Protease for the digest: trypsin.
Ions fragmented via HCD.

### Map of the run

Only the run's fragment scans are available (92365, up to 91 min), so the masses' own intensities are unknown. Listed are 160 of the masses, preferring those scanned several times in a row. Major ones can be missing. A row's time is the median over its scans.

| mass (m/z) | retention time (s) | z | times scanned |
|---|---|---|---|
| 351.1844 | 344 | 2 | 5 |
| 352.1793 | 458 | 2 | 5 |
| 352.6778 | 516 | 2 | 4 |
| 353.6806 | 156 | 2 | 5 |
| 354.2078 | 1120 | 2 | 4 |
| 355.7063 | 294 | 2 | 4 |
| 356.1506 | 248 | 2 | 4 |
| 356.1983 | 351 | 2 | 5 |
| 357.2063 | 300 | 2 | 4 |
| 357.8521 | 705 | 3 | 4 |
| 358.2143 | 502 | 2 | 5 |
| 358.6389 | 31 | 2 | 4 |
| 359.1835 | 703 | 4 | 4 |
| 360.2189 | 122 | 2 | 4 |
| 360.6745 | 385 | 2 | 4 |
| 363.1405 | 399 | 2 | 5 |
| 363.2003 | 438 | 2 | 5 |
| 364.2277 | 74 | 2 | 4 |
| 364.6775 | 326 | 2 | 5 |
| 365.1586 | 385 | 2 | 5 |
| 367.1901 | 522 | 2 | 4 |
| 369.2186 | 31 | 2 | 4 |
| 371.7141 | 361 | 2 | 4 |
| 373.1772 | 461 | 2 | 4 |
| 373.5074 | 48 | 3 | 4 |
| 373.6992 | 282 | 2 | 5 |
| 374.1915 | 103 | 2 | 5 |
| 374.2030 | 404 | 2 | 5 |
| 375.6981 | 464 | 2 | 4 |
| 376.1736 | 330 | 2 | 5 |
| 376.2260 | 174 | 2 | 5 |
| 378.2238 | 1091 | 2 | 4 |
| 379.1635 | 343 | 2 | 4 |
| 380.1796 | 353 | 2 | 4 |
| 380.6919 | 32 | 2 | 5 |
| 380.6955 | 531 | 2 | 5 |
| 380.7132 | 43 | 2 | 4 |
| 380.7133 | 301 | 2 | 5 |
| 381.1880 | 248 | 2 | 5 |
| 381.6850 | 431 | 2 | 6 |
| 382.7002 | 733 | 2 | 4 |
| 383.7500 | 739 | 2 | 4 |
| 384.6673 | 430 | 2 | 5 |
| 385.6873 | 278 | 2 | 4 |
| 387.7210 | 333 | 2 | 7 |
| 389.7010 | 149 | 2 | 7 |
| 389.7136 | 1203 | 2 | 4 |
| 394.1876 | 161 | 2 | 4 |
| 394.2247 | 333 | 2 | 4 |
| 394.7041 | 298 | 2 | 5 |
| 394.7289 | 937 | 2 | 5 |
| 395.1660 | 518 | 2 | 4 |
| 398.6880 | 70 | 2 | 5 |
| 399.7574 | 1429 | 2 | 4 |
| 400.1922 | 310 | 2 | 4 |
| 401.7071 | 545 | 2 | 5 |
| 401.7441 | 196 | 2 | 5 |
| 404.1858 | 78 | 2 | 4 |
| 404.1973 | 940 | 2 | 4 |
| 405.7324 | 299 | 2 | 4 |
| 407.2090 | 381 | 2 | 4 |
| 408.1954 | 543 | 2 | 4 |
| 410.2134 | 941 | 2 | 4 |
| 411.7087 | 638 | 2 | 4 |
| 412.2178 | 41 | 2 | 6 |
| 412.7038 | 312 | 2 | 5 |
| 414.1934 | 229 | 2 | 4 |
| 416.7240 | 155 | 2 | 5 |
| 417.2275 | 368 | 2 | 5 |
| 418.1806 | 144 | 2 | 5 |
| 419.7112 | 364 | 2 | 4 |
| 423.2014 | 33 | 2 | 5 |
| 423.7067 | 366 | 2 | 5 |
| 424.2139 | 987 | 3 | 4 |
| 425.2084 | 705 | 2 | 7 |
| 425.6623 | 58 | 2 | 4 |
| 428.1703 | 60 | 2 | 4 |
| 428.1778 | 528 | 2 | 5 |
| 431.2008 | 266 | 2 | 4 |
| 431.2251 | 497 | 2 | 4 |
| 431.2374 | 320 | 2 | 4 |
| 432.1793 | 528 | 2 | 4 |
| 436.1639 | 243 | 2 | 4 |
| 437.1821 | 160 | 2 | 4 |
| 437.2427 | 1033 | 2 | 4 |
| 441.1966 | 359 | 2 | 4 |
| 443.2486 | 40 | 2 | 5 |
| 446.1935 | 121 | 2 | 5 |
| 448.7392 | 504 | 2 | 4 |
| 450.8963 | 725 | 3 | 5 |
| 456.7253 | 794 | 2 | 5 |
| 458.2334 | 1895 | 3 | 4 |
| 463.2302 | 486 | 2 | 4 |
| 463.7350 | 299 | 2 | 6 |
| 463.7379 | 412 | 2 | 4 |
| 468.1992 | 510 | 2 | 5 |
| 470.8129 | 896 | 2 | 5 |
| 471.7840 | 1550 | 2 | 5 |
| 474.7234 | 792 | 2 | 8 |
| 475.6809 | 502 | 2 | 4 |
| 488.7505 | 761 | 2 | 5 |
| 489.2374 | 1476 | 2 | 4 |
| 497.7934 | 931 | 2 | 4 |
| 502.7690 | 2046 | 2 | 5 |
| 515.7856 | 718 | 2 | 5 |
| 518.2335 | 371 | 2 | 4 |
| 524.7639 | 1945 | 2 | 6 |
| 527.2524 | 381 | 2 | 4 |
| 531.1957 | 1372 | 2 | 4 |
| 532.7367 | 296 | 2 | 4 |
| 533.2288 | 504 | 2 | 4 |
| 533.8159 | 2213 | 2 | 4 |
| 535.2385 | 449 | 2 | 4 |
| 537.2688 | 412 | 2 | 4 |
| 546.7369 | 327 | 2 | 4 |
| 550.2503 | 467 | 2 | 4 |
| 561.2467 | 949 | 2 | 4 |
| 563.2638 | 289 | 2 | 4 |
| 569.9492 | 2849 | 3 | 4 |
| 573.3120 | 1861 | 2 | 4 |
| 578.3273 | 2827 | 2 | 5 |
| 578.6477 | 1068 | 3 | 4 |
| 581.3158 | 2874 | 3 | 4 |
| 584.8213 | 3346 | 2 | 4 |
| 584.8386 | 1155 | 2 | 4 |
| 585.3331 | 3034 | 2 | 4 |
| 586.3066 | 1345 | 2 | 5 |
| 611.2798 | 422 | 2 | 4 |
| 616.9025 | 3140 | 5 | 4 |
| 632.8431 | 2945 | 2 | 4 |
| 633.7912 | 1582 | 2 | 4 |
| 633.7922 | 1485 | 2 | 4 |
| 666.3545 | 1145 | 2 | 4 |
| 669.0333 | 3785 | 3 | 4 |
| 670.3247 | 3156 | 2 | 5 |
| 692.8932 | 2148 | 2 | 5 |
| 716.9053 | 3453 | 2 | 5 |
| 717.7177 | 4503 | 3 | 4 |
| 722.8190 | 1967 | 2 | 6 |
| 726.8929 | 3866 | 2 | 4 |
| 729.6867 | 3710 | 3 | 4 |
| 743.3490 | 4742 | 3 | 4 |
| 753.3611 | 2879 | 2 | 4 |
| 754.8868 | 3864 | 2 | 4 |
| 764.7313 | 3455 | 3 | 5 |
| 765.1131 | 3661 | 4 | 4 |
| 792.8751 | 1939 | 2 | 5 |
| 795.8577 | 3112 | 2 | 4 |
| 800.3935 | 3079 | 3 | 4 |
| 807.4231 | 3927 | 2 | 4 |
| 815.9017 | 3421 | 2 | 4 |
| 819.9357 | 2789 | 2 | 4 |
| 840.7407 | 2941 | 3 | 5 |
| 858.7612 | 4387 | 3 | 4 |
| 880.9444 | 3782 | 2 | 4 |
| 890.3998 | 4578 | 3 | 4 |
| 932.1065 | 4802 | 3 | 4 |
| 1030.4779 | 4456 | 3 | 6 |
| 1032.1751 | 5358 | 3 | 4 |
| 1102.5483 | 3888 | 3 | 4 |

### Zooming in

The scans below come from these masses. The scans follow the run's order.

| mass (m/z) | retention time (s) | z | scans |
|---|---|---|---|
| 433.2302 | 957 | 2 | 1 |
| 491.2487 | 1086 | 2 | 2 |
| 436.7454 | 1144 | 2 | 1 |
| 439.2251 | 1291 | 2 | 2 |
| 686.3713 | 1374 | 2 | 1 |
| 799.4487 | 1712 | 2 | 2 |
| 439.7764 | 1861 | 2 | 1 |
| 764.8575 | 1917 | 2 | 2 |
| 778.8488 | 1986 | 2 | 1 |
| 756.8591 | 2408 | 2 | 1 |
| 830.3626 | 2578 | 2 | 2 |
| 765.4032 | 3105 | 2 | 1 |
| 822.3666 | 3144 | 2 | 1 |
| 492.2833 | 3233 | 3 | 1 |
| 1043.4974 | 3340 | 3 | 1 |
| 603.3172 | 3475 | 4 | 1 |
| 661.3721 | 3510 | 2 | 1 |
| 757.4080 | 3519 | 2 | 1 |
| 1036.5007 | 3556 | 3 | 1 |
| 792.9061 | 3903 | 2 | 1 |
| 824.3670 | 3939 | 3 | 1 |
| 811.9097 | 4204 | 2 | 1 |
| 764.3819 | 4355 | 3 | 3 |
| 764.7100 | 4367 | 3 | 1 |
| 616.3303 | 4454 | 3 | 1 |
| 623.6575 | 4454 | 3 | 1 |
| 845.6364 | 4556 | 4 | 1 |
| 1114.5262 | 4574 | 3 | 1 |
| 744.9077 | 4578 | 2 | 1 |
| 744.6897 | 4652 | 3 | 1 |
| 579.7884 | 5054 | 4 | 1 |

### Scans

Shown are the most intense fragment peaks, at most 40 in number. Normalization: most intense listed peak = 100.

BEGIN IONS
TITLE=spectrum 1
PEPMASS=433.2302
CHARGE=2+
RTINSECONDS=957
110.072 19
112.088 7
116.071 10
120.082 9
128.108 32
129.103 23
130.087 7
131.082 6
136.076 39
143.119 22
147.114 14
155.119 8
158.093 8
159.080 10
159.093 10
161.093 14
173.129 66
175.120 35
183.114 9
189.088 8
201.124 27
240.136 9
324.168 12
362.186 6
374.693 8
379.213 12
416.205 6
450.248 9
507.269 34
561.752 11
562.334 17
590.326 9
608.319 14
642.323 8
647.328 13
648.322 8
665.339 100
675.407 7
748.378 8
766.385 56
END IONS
Peptide matches: {"VTGTGAFGR": 0.99}
Assigned peaks: 175.120 is y1, 379.213 is y3, 450.248 is y4, 507.269 is y5, 608.319 is y6, 665.339 is y7, 766.385 is y8, 201.124 is b2, 158.093 is y1-NH3, 362.186 is y3-NH3, 647.328 is y7-H2O, 324.168 is y7-H2O 2+, 748.378 is y8-H2O, 374.693 is y8-H2O 2+, 183.114 is b2-H2O, 240.136 is b3-H2O, 173.129 is a2, 112.088 is immonium R-NH3, 120.082 is immonium F

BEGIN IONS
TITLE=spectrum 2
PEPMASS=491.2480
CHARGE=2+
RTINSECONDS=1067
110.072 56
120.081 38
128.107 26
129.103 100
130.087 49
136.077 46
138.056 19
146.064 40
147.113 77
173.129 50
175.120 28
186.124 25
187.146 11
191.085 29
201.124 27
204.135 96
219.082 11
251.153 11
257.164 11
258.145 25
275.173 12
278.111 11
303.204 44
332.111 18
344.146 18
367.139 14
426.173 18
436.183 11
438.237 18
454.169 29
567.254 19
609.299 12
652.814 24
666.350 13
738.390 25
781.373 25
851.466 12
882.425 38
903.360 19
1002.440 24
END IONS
Peptide matches: {"VTDDLYQK": 0.99}
Assigned peaks: 147.113 is y1, 275.173 is y2, 438.237 is y3, 666.350 is y5, 781.373 is y6, 882.425 is y7, 201.124 is b2, 129.103 is y1-H2O, 130.087 is y1-NH3, 257.164 is y2-H2O, 258.145 is y2-NH3, 173.129 is a2, 332.111 is int. TDD, 344.146 is int. DDL, 136.077 is immonium Y

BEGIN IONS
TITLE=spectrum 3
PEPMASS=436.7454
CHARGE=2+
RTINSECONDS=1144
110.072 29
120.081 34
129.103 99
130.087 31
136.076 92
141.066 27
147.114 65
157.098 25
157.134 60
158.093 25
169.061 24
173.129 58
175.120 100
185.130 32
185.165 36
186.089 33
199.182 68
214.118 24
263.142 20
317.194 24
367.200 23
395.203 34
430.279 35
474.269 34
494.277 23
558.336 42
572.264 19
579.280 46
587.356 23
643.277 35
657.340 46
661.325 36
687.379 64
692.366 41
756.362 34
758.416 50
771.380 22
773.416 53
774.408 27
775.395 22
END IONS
Peptide matches: {"VGEIVAER": 0.99}
Assigned peaks: 175.120 is y1, 474.269 is y4, 587.356 is y5, 773.416 is y7, 157.098 is b2, 158.093 is y1-NH3, 129.103 is a2

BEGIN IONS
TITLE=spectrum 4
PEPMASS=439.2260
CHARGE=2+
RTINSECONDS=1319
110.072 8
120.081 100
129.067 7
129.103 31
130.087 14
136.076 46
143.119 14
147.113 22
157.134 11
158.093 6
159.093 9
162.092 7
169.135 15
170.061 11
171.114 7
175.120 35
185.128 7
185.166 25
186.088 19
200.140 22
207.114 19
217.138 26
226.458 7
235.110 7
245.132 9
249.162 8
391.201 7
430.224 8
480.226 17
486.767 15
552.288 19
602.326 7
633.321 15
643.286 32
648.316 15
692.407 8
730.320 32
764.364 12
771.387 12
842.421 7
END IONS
Peptide matches: {"IMEIESR": 0.75, "LMEIESR": 0.15}
The sequence fits with Ile and with Leu.
Assigned peaks for the first candidate: 175.120 is y1, 391.201 is y3, 633.321 is y5, 764.364 is y6, 245.132 is b2, 158.093 is y1-NH3, 217.138 is a2, 430.224 is p-H2O 2+

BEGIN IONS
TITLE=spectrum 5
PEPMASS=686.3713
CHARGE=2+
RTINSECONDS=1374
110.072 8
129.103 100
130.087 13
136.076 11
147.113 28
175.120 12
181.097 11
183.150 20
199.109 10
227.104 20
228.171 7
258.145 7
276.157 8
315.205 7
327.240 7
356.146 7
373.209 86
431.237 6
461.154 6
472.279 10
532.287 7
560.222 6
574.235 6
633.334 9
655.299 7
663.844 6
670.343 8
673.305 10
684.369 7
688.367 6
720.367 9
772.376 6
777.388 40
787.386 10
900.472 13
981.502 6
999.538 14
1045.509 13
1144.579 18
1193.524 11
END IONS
Peptide matches: {"KVVTEDDIVPEK": 0.99}
Assigned peaks: 147.113 is y1, 276.157 is y2, 373.209 is y3, 472.279 is y4, 1045.509 is y9, 1144.579 is y10, 228.171 is b2, 327.240 is b3, 787.386 is b7, 900.472 is b8, 999.538 is b9, 129.103 is y1-H2O, 130.087 is y1-NH3, 258.145 is y2-H2O, 461.154 is int. TEDD

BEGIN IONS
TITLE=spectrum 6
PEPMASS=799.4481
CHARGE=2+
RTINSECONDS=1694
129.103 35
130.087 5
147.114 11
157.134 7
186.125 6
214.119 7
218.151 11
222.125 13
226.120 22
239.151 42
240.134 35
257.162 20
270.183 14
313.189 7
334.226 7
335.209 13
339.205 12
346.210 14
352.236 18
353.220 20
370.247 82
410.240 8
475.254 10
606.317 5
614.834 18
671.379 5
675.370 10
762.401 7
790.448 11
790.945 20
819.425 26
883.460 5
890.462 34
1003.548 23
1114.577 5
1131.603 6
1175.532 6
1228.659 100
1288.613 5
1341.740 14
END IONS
Peptide matches: {"QKLPQLAGSSIEGAAK": 0.99}
Assigned peaks: 147.114 is y1, 218.151 is y2, 346.210 is y4, 475.254 is y5, 675.370 is y7, 762.401 is y8, 819.425 is y9, 890.462 is y10, 1003.548 is y11, 1131.603 is y12, 1228.659 is y13, 614.834 is y13 2+, 1341.740 is y14, 671.379 is y14 2+, 257.162 is b2, 370.247 is b3, 129.103 is y1-H2O, 130.087 is y1-NH3, 1114.577 is y12-NH3, 606.317 is y13-NH3 2+, 239.151 is b2-H2O, 240.134 is b2-NH3, 352.236 is b3-H2O, 353.220 is b3-NH3, 410.240 is b8-NH3 2+, 790.448 is p-H2O 2+, 790.945 is p-NH3 2+, 226.120 is int. PQ, 313.189 is int. QLA, 339.205 is int. LPQ

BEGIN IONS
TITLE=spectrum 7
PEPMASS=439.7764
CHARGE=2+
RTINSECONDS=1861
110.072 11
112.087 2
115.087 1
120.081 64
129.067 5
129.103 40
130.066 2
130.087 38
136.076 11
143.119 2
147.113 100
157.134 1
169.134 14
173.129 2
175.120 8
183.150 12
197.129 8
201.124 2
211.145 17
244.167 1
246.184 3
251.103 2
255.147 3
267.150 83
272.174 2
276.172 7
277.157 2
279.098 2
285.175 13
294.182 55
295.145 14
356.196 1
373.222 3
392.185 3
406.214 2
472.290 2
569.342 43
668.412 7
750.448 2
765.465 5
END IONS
Peptide matches: {"LPVPVTPR": 0.99}
Assigned peaks: 175.120 is y1, 272.174 is y2, 373.222 is y3, 472.290 is y4, 569.342 is y5, 285.175 is y5 2+, 668.412 is y6, 765.465 is y7, 211.145 is b2, 255.147 is y2-NH3, 356.196 is y3-NH3, 276.172 is y5-H2O 2+, 183.150 is a2, 294.182 is int. PVP, 112.087 is immonium R-NH3

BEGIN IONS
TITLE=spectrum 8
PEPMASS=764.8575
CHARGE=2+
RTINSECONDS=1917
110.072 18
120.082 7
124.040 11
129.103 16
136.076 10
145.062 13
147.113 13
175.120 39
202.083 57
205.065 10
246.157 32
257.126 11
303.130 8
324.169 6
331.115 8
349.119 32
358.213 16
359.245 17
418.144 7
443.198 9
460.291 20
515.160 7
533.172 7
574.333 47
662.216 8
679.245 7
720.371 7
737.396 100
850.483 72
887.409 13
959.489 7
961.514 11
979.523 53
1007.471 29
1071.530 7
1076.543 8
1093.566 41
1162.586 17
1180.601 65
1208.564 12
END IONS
Peptide matches: {"SGGM(ox)SNELYNTIAR": 0.99}
Assigned peaks: 175.120 is y1, 246.157 is y2, 359.245 is y3, 460.291 is y4, 574.333 is y5, 737.396 is y6, 850.483 is y7, 979.523 is y8, 1093.566 is y9, 1180.601 is y10, 145.062 is b2, 202.083 is b3, 349.119 is b4, 679.245 is b7, 720.371 is y6-NH3, 961.514 is y8-H2O, 1076.543 is y9-NH3, 1162.586 is y10-H2O, 418.144 is b5-H2O, 533.172 is b6-NH3, 662.216 is b7-NH3, 205.065 is int. GM(ox), 136.076 is immonium Y

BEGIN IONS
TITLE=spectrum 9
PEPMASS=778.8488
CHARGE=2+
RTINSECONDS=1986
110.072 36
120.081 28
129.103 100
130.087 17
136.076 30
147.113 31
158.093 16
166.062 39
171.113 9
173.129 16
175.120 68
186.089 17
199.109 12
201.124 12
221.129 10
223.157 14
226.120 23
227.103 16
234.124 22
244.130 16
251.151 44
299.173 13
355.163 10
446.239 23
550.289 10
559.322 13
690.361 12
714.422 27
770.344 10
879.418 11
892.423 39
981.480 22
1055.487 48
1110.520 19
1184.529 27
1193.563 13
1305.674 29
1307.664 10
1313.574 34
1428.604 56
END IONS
Peptide matches: {"KDEEYDSMLGVDR": 0.99}
Assigned peaks: 175.120 is y1, 446.239 is y4, 559.322 is y5, 690.361 is y6, 892.423 is y8, 1055.487 is y9, 1184.529 is y10, 1313.574 is y11, 1428.604 is y12, 244.130 is b2, 158.093 is y1-NH3, 226.120 is b2-H2O, 227.103 is b2-NH3, 355.163 is b3-H2O, 770.344 is p-NH3 2+, 171.113 is int. LG, 136.076 is immonium Y

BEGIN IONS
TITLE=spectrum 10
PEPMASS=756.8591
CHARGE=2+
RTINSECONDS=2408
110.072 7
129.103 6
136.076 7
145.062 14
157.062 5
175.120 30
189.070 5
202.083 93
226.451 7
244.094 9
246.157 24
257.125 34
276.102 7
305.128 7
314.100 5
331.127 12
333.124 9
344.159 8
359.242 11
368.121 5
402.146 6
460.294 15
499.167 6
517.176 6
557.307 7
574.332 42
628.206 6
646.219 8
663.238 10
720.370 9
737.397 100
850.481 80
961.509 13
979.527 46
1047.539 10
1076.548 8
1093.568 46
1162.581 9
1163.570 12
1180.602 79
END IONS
Compared with scan 8, this peptide measures about 16.00 Da lighter. Shared peaks include that scan's y3, y4, y5, y6, y7, y8, y9 and y10. Moved by the same mass: scan 8's b4 to 333.124, b7 to 663.238.
Peptide matches: {"SGGMSNELYNTIAR": 0.99}
Assigned peaks: 175.120 is y1, 246.157 is y2, 359.242 is y3, 460.294 is y4, 574.332 is y5, 737.397 is y6, 850.481 is y7, 979.527 is y8, 1093.568 is y9, 1180.602 is y10, 145.062 is b2, 202.083 is b3, 333.124 is b4, 663.238 is b7, 557.307 is y5-NH3, 720.370 is y6-NH3, 961.509 is y8-H2O, 1076.548 is y9-NH3, 1162.581 is y10-H2O, 1163.570 is y10-NH3, 402.146 is b5-H2O, 517.176 is b6-NH3, 646.219 is b7-NH3, 305.128 is a4, 189.070 is int. GM, 244.094 is int. NE, 276.102 is int. GMS, 331.127 is int. SNE, 136.076 is immonium Y

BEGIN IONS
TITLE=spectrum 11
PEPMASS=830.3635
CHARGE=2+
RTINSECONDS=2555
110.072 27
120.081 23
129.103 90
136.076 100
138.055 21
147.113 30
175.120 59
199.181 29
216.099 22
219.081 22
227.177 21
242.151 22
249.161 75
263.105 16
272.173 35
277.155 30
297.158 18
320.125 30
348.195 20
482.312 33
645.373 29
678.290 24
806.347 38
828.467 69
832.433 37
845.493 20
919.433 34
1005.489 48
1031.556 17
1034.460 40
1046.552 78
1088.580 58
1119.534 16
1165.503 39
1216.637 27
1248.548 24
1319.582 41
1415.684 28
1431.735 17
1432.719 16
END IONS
Peptide matches: {"YIAM(ox)MDIQEMNER": 0.98}
Assigned peaks: 175.120 is y1, 678.290 is y5, 806.347 is y6, 919.433 is y7, 1034.460 is y8, 1165.503 is y9, 277.155 is b2, 348.195 is b3, 1319.582 is y11-CH4SO, 249.161 is a2, 136.076 is immonium Y
Further peaks fit a co-eluting peptide: ILSQQGGETVYPLPR, charge 2, m/z 829.45; its peaks: 227.177 is b2, 272.173 is y2, 482.312 is y4, 645.373 is y5, 845.493 is y7, 1031.556 is y9, 1088.580 is y10, 1216.637 is y11, 1431.735 is y13

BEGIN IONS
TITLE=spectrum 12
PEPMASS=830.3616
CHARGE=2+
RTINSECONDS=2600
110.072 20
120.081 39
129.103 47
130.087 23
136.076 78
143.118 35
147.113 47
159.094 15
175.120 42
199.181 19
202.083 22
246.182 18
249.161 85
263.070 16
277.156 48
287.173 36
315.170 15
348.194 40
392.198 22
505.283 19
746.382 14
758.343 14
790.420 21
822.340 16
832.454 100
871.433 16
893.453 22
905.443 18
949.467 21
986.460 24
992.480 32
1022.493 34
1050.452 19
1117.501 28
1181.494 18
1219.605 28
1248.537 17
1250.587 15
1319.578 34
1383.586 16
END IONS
The same precursor as scan 11. A modification may sit on another residue here, which would move the fragments between the two sites. Shared peaks include scan 11's b2, b3 and y1.
Peptide matches: {"YIAMMDIQEM(ox)NER": 0.99}
Assigned peaks: 175.120 is y1, 822.340 is y6, 1050.452 is y8, 1181.494 is y9, 1383.586 is y11, 277.156 is b2, 348.194 is b3, 758.343 is y6-CH4SO, 871.433 is y7-CH4SO, 986.460 is y8-CH4SO, 1117.501 is y9-CH4SO, 1248.537 is y10-CH4SO, 1319.578 is y11-CH4SO, 249.161 is a2, 136.076 is immonium Y

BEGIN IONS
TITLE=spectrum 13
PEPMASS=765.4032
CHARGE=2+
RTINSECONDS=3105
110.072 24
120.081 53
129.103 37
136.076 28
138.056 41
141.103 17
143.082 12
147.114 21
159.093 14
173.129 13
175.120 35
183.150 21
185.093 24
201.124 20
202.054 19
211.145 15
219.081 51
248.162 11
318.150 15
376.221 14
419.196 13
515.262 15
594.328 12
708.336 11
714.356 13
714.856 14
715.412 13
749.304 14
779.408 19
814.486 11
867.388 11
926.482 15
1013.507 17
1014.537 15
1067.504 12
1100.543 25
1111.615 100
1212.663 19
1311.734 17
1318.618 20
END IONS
Peptide matches: {"AM(ox)VTPAEVGEQLLR": 0.90}
Assigned peaks: 175.120 is y1, 715.412 is y6, 814.486 is y7, 1111.615 is y10, 1212.663 is y11, 1311.734 is y12, 219.081 is b2, 318.150 is b3, 419.196 is b4

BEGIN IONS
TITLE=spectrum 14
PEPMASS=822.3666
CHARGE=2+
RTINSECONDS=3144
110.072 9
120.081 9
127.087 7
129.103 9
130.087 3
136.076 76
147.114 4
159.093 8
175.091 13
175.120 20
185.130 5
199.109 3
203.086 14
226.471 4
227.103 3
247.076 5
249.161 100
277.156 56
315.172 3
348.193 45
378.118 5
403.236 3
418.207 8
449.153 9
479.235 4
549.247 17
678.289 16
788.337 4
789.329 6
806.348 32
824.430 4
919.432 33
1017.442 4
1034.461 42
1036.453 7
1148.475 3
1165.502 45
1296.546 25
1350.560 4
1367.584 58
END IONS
Against scan 12, this peptide measures about 15.99 Da lighter. Recurring here: scan 12's b2, b3 and y1. Moved by the same mass: that scan's y6 to 806.348, y8 to 1034.461, y9 to 1165.502, y11 to 1367.584.
Peptide matches: {"YIAMMDIQEMNER": 0.99}
Assigned peaks: 175.120 is y1, 418.207 is y3, 549.247 is y4, 678.289 is y5, 806.348 is y6, 919.432 is y7, 1034.461 is y8, 1165.502 is y9, 1296.546 is y10, 1367.584 is y11, 277.156 is b2, 348.193 is b3, 479.235 is b4, 788.337 is y6-H2O, 789.329 is y6-NH3, 1017.442 is y8-NH3, 1148.475 is y9-NH3, 1350.560 is y11-NH3, 249.161 is a2, 175.091 is int. AM-CO, 185.130 is int. IA, 203.086 is int. AM, 247.076 is int. MD, 378.118 is int. MMD, 449.153 is int. AMMD, 136.076 is immonium Y

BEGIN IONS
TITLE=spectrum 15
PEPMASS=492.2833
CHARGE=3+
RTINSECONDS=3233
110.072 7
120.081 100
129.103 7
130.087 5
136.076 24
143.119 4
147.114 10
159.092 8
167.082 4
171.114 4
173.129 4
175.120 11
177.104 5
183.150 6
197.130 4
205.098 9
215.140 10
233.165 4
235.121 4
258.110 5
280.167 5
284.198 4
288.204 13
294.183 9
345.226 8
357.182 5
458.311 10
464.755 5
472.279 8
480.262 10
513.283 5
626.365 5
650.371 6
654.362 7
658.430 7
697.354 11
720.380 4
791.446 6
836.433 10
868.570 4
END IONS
Peptide matches: {"EARPSLYSLIGLR": 0.99}
Assigned peaks: 175.120 is y1, 288.204 is y2, 345.226 is y3, 458.311 is y4, 658.430 is y6, 654.362 is b6, 626.365 is a6, 284.198 is int. LIG, 136.076 is immonium Y

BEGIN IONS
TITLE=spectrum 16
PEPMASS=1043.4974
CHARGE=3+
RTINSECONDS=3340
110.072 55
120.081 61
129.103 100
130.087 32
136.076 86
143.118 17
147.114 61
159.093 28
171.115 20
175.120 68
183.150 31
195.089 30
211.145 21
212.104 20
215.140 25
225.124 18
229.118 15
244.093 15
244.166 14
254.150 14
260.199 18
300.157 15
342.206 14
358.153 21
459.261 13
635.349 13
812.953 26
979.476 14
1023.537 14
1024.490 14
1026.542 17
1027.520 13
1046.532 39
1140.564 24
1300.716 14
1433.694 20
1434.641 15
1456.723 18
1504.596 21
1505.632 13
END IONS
Peptide matches: {"YGQDATNVGDEGGFAPNIQENKEGLELLK plus a sodium ion in place of a proton (+21.982 Da), site not determined": 0.40, "another sequence or form": 0.60}
Assigned peaks: 147.114 is y1, 260.199 is y2, 1300.716 is y11, 812.953 is y14 2+, 1140.564 is y21 2+, 1504.596 is b15, 129.103 is y1-H2O, 130.087 is y1-NH3, 244.093 is int. EGG, 300.157 is int. EGL, 120.081 is immonium F, 136.076 is immonium Y

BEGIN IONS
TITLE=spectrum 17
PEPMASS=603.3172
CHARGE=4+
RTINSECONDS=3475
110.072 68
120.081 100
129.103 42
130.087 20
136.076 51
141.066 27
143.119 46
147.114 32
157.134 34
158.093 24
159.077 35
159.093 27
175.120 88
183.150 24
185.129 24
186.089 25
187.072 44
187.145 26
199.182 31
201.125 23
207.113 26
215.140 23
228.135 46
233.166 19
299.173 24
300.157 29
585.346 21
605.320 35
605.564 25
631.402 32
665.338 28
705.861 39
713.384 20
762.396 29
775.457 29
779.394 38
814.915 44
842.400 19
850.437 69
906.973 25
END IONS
Peptide matches: {"GELLNALAAFGHDETINEAIRR": 0.90}
Assigned peaks: 175.120 is y1, 705.861 is y12 2+, 779.394 is y13 2+, 814.915 is y14 2+, 850.437 is y15 2+, 906.973 is y16 2+, 187.072 is b2, 300.157 is b3, 158.093 is y1-NH3, 159.077 is a2, 157.134 is int. AL-CO, 185.129 is int. AL, 186.089 is int. NA, 187.145 is int. TI-CO, 215.140 is int. TI, 228.135 is int. LN, 299.173 is int. LNA, 110.072 is immonium H, 120.081 is immonium F

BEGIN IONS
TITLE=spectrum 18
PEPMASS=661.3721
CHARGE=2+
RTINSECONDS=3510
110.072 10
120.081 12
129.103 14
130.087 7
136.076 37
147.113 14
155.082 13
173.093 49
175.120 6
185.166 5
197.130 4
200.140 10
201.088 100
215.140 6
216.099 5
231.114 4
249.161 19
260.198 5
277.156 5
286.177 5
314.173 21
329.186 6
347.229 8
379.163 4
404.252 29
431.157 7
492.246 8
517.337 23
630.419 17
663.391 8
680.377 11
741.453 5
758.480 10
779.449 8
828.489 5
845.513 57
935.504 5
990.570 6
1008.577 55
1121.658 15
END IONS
Peptide matches: {"AEIYSQLLGSLK": 0.99}
Assigned peaks: 147.113 is y1, 260.198 is y2, 347.229 is y3, 404.252 is y4, 517.337 is y5, 630.419 is y6, 758.480 is y7, 845.513 is y8, 1008.577 is y9, 1121.658 is y10, 201.088 is b2, 314.173 is b3, 129.103 is y1-H2O, 130.087 is y1-NH3, 741.453 is y7-NH3, 828.489 is y8-NH3, 990.570 is y9-H2O, 173.093 is a2, 286.177 is a3, 216.099 is int. SQ, 249.161 is int. IY-CO, 277.156 is int. IY, 329.186 is int. SQL, 379.163 is int. YSQ, 492.246 is int. IYSQ, 136.076 is immonium Y

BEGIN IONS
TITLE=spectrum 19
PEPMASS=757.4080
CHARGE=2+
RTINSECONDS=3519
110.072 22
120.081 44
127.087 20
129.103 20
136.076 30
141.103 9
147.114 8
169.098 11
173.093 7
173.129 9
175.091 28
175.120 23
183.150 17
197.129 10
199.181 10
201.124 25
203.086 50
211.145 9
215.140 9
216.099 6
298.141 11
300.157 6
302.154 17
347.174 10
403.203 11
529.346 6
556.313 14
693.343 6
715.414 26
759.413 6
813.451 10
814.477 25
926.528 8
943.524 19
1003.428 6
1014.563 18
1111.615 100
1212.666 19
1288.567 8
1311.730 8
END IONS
Compared with scan 13, this peptide measures about 15.99 Da lighter. Recurring here: that scan's y1, y6, y7, y10, y11 and y12. Shifted by that mass: that scan's b2 to 203.086, b3 to 302.154, b4 to 403.203.
Peptide matches: {"AMVTPAEVGEQLLR": 0.99}
Assigned peaks: 175.120 is y1, 529.346 is y4, 715.414 is y6, 814.477 is y7, 943.524 is y8, 1014.563 is y9, 1111.615 is y10, 556.313 is y10 2+, 1212.666 is y11, 1311.730 is y12, 203.086 is b2, 302.154 is b3, 403.203 is b4, 175.091 is a2, 141.103 is int. PA-CO, 169.098 is int. PA, 173.129 is int. VT-CO, 201.124 is int. VT, 298.141 is int. PAE, 300.157 is int. AEV

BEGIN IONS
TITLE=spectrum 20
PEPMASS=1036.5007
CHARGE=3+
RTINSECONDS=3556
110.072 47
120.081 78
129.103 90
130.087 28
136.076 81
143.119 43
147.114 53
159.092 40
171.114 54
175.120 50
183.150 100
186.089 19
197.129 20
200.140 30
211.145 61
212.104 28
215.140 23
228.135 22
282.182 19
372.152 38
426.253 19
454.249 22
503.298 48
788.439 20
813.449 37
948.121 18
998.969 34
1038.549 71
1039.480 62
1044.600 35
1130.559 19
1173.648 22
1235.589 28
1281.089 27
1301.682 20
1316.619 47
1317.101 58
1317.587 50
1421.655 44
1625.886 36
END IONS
Peptide matches: {"YGQDATNVGDEGGFAPNIQEN(deam)KEGLELLK": 0.50, "another sequence or form": 0.50}
Assigned peaks: 147.114 is y1, 1044.600 is y9, 1173.648 is y10, 1625.886 is y14, 813.449 is y14 2+, 129.103 is y1-H2O, 130.087 is y1-NH3, 372.152 is int. GQDA, 120.081 is immonium F, 136.076 is immonium Y

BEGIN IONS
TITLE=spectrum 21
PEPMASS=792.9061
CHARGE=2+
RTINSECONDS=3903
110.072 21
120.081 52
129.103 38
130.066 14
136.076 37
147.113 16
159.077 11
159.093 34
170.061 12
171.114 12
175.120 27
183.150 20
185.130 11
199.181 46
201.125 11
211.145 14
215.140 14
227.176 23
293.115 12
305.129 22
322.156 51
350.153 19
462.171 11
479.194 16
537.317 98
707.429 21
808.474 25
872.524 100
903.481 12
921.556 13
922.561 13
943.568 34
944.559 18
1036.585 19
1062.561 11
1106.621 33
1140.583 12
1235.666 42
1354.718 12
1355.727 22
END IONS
Peptide matches: {"WYEYAPLISSLSR": 0.90}
Assigned peaks: 175.120 is y1, 872.524 is y8, 943.568 is y9, 1106.621 is y10, 1235.666 is y11, 350.153 is b2, 479.194 is b3, 322.156 is a2, 136.076 is immonium Y, 159.093 is immonium W

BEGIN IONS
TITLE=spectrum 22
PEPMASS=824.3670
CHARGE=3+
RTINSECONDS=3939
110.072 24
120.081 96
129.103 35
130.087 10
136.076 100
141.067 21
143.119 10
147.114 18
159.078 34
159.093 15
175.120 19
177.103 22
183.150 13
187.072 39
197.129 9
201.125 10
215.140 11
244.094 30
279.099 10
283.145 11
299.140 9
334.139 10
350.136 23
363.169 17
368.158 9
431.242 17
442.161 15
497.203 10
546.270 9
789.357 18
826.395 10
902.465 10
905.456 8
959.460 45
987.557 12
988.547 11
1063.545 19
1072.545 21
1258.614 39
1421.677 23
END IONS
Peptide matches: {"GEGFYYDAFYGELGLNEDHFK": 0.99}
Assigned peaks: 147.114 is y1, 431.242 is y3, 546.270 is y4, 789.357 is y6, 959.460 is y8, 1072.545 is y9, 1258.614 is y11, 1421.677 is y12, 187.072 is b2, 244.094 is b3, 129.103 is y1-H2O, 130.087 is y1-NH3, 159.078 is a2, 279.099 is int. YD, 334.139 is int. EGF, 350.136 is int. YDA, 442.161 is int. YYD, 497.203 is int. EGFY, 110.072 is immonium H, 120.081 is immonium F, 136.076 is immonium Y

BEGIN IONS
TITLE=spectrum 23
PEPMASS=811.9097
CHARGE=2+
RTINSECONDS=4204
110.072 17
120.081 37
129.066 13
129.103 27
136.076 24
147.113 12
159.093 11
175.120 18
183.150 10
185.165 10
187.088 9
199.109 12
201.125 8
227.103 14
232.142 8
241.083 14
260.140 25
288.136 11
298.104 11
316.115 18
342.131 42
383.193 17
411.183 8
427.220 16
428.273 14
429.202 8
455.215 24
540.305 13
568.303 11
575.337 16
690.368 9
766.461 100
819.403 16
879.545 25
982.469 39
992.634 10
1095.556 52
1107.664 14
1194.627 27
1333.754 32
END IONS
Peptide matches: {"EEGLVLYEDMVLGR": 0.99}
Assigned peaks: 175.120 is y1, 232.142 is y2, 575.337 is y5, 690.368 is y6, 819.403 is y7, 982.469 is y8, 1095.556 is y9, 1194.627 is y10, 316.115 is b3, 429.202 is b4, 241.083 is b2-H2O, 298.104 is b3-H2O, 411.183 is b4-H2O, 136.076 is immonium Y
Further peaks fit a co-eluting peptide: TWPEDIIPLQPVGR, charge 2, m/z 810.94; its peaks: 288.136 is b2, 766.461 is y7, 879.545 is y8, 992.634 is y9, 1107.664 is y10, 1333.754 is y12

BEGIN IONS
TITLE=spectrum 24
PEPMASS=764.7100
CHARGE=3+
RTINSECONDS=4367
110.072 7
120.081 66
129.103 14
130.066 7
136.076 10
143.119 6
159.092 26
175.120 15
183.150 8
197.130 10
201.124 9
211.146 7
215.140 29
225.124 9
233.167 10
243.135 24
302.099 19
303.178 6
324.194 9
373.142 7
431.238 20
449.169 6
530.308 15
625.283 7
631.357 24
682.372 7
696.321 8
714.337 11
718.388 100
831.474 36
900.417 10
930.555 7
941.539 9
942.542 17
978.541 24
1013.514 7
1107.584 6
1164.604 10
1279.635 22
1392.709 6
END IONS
Peptide matches: {"ELVADDAWLN(deam)GEFISTVQQR": 0.99}
Assigned peaks: 175.120 is y1, 303.178 is y2, 431.238 is y3, 530.308 is y4, 631.357 is y5, 718.388 is y6, 831.474 is y7, 978.541 is y8, 1107.584 is y9, 1164.604 is y10, 1279.635 is y11, 1392.709 is y12, 243.135 is b2, 714.337 is b7, 900.417 is b8, 225.124 is b2-H2O, 324.194 is b3-H2O, 625.283 is b6-H2O, 696.321 is b7-H2O, 215.140 is a2, 201.124 is int. IS, 302.099 is int. ADD, 449.169 is int. N(deam)GEF, 120.081 is immonium F, 159.092 is immonium W

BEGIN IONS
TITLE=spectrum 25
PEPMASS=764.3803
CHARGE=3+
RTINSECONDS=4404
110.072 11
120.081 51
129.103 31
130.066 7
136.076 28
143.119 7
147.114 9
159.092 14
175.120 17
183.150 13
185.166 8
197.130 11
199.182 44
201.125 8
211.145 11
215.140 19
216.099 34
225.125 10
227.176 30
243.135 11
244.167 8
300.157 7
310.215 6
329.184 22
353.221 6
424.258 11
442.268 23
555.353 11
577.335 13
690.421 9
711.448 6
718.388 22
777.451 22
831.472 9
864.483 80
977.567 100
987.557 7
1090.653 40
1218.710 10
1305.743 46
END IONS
Relative to scan 24, this peptide measures about 0.99 Da lighter. Shared peaks include scan 24's b2, y1, y6 and y7.
Peptide matches: {"ELVADDAWLNGEFISTVQQR": 0.60, "another sequence or form": 0.40}
Assigned peaks: 175.120 is y1, 718.388 is y6, 831.472 is y7, 243.135 is b2, 225.125 is b2-H2O, 215.140 is a2, 120.081 is immonium F, 159.092 is immonium W

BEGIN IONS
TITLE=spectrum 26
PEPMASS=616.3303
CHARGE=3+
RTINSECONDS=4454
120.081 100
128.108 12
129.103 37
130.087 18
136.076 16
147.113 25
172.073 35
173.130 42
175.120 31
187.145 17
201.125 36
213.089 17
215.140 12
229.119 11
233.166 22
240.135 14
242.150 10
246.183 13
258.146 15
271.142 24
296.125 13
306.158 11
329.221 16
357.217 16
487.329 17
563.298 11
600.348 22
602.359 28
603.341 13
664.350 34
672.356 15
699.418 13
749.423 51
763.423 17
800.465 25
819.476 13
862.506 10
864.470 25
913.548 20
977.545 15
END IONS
Peptide matches: {"VTGVSIDPDTLFDIQVK": 0.99}
Assigned peaks: 147.113 is y1, 246.183 is y2, 487.329 is y4, 602.359 is y5, 749.423 is y6, 862.506 is y7, 201.125 is b2, 258.146 is b3, 357.217 is b4, 672.356 is b7, 129.103 is y1-H2O, 130.087 is y1-NH3, 240.135 is b3-H2O, 173.130 is a2, 329.221 is a4, 187.145 is int. TL-CO, 213.089 is int. DP, 215.140 is int. TL, 229.119 is int. ID, 242.150 is int. IQ, 120.081 is immonium F

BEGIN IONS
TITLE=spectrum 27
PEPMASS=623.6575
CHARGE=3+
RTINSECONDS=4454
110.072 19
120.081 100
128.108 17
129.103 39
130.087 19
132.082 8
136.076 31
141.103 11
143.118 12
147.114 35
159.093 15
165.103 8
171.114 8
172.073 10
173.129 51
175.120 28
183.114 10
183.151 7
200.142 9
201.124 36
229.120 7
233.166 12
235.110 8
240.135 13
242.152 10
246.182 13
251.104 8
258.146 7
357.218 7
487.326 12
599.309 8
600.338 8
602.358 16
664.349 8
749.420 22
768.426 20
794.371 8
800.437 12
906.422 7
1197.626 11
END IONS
Compared with scan 26, the neutral mass is about 21.98 Da heavier. Recurring here: scan 26's b2, b3, b4, y1, y2, y4, y5 and y6.
Peptide matches: {"VTGVSIDPDTLFDIQVK and a sodium ion in place of a proton (+21.982 Da), position not fixed by the fragments": 0.90}
Assigned peaks: 147.114 is y1, 246.182 is y2, 487.326 is y4, 602.358 is y5, 749.420 is y6, 1197.626 is y10, 599.309 is y10 2+, 201.124 is b2, 258.146 is b3, 357.218 is b4, 906.422 is b9, 129.103 is y1-H2O, 130.087 is y1-NH3, 183.114 is b2-H2O, 240.135 is b3-H2O, 173.129 is a2, 229.120 is int. ID, 242.152 is int. IQ, 120.081 is immonium F

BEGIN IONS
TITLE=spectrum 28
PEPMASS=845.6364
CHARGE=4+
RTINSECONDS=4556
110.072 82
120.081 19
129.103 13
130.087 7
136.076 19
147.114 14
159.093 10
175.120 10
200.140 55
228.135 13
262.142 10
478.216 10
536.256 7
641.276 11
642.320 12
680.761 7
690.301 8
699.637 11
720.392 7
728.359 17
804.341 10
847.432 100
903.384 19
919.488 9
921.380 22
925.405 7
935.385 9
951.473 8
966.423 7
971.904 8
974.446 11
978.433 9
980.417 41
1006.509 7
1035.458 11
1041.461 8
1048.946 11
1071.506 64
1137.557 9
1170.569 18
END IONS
Peptide matches: {"NIDNFFAENEQLAFNPGHIVPGLYYSEDK plus a calcium ion in place of two protons (+37.947 Da), site not determined": 0.20, "NIDNFFAENEQLAFNPGHIVPGIYYSEDK + a calcium ion in place of two protons (+37.947 Da) (site open)": 0.20, "another sequence or form": 0.60}
The sequence fits with Ile and with Leu.
Assigned peaks for the first candidate: 147.114 is y1, 262.142 is y2, 478.216 is y4, 641.276 is y5, 804.341 is y6, 974.446 is y8, 1071.506 is y9, 536.256 is y9 2+, 1170.569 is y10, 228.135 is b2, 1048.946 is b18 2+, 129.103 is y1-H2O, 130.087 is y1-NH3, 200.140 is a2, 110.072 is immonium H, 120.081 is immonium F, 136.076 is immonium Y

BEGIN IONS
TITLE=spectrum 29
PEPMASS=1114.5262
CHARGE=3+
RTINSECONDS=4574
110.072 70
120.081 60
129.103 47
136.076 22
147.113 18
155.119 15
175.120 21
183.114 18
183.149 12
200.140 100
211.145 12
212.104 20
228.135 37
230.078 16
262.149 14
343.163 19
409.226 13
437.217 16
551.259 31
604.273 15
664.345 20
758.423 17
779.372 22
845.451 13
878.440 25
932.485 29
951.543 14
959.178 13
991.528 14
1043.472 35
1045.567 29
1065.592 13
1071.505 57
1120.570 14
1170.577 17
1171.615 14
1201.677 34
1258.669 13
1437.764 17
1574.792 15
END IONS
Peptide matches: {"NIDNFFAENEQLAFNPGHIVPGLYYSEDK": 0.45, "NIDNFFAENEQLAFNPGHIVPGIYYSEDK": 0.45}
The sequence fits with Ile and with Leu.
Assigned peaks for the first candidate: 147.113 is y1, 1071.505 is y9, 1170.577 is y10, 1574.792 is y14, 228.135 is b2, 343.163 is b3, 604.273 is b5, 129.103 is y1-H2O, 200.140 is a2, 212.104 is int. NP, 230.078 is int. DN, 110.072 is immonium H, 120.081 is immonium F, 136.076 is immonium Y

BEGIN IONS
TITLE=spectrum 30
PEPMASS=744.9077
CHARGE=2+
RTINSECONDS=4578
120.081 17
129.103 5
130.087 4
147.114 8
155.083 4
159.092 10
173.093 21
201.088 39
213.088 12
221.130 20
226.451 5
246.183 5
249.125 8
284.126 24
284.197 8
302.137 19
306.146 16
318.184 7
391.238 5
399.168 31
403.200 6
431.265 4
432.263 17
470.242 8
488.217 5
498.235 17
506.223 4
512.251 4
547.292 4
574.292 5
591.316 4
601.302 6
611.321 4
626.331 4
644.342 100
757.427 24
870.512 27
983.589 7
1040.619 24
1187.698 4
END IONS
Peptide matches: {"AETFGILIPDWVK": 0.99}
Assigned peaks: 147.114 is y1, 246.183 is y2, 432.263 is y3, 547.292 is y4, 644.342 is y5, 757.427 is y6, 870.512 is y7, 983.589 is y8, 1040.619 is y9, 1187.698 is y10, 201.088 is b2, 302.137 is b3, 506.223 is b5, 129.103 is y1-H2O, 130.087 is y1-NH3, 626.331 is y5-H2O, 284.126 is b3-H2O, 488.217 is b5-H2O, 601.302 is b6-H2O, 173.093 is a2, 213.088 is int. PD, 221.130 is int. TF-CO, 249.125 is int. TF, 284.197 is int. GIL, 306.146 is int. TFG, 318.184 is int. FGI, 399.168 is int. PDW, 431.265 is int. FGIL, 498.235 is int. PDWV, 512.251 is int. IPDW, 120.081 is immonium F, 159.092 is immonium W

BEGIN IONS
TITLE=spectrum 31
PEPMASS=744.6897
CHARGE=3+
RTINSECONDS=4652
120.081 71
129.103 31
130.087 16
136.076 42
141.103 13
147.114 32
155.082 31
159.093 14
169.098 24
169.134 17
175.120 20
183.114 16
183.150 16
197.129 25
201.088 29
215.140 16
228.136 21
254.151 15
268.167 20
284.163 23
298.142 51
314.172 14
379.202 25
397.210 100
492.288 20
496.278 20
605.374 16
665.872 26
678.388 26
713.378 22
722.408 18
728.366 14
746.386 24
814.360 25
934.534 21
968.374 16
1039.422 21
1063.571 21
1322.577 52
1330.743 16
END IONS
Peptide matches: {"AEAHEKLEHYDEAITDMTK isolated at M+1": 0.35, "another sequence or form": 0.65}
Assigned peaks: 147.114 is y1, 379.202 is y3, 298.142 is y5 2+, 201.088 is b2, 129.103 is y1-H2O, 130.087 is y1-NH3, 136.076 is immonium Y

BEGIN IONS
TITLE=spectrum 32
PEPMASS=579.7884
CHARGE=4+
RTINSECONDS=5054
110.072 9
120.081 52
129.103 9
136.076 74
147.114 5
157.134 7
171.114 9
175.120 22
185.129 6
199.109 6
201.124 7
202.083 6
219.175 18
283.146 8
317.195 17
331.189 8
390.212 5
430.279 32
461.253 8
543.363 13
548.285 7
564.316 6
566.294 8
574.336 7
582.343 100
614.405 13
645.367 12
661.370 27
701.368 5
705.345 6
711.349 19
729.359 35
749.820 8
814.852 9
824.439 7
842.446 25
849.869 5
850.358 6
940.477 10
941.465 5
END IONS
Peptide matches: {"EPMIGVNQELAYFYPELFR": 0.60, "another sequence or form": 0.40}
Assigned peaks: 175.120 is y1, 564.316 is y4, 661.370 is y5, 331.189 is y5 2+, 824.439 is y6, 199.109 is a2, 120.081 is immonium F, 136.076 is immonium Y

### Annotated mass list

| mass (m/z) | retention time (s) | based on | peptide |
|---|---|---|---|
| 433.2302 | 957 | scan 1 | VTGTGAFGR |
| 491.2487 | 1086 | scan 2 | VTDDLYQK |
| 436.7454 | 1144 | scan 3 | VGEIVAER |
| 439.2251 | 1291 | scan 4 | IMEIESR (I or L uncertain) |
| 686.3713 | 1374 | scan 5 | KVVTEDDIVPEK |
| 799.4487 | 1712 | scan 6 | QKLPQLAGSSIEGAAK |
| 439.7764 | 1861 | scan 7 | LPVPVTPR |
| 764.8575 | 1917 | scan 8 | SGGM(ox)SNELYNTIAR |
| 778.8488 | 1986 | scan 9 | KDEEYDSMLGVDR |
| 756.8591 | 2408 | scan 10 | SGGMSNELYNTIAR |
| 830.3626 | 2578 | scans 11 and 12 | YIAMMDIQEM(ox)NER |
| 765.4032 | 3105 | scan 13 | AM(ox)VTPAEVGEQLLR |
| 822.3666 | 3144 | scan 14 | YIAMMDIQEMNER |
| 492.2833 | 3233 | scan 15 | EARPSLYSLIGLR |
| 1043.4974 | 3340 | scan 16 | YGQDATNVGDEGGFAPNIQENKEGLELLK + a sodium ion in place of a proton (+21.982 Da) (site open) (only a guess) |
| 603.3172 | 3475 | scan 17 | GELLNALAAFGHDETINEAIRR |
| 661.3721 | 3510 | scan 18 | AEIYSQLLGSLK |
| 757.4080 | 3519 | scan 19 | AMVTPAEVGEQLLR |
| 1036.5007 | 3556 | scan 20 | YGQDATNVGDEGGFAPNIQEN(deam)KEGLELLK (uncertain) |
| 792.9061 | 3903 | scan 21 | WYEYAPLISSLSR |
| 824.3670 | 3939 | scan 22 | GEGFYYDAFYGELGLNEDHFK |
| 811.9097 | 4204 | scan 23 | EEGLVLYEDMVLGR |
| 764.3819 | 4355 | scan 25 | ELVADDAWLNGEFISTVQQR (uncertain) |
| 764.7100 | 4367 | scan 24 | ELVADDAWLN(deam)GEFISTVQQR |
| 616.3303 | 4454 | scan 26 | VTGVSIDPDTLFDIQVK |
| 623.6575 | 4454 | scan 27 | VTGVSIDPDTLFDIQVK, carrying a sodium ion in place of a proton (+21.982 Da) at an undetermined site |
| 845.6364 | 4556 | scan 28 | NIDNFFAENEQLAFNPGHIVPGLYYSEDK with a calcium ion in place of two protons (+37.947 Da); the site is not settled (only a guess) |
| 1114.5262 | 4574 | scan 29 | NIDNFFAENEQLAFNPGHIVPGLYYSEDK (I or L uncertain) |
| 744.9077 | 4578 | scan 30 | AETFGILIPDWVK |
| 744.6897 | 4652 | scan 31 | AEAHEKLEHYDEAITDMTK isolated at M+1 (only a guess) |
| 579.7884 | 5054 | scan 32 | EPMIGVNQELAYFYPELFR (uncertain) |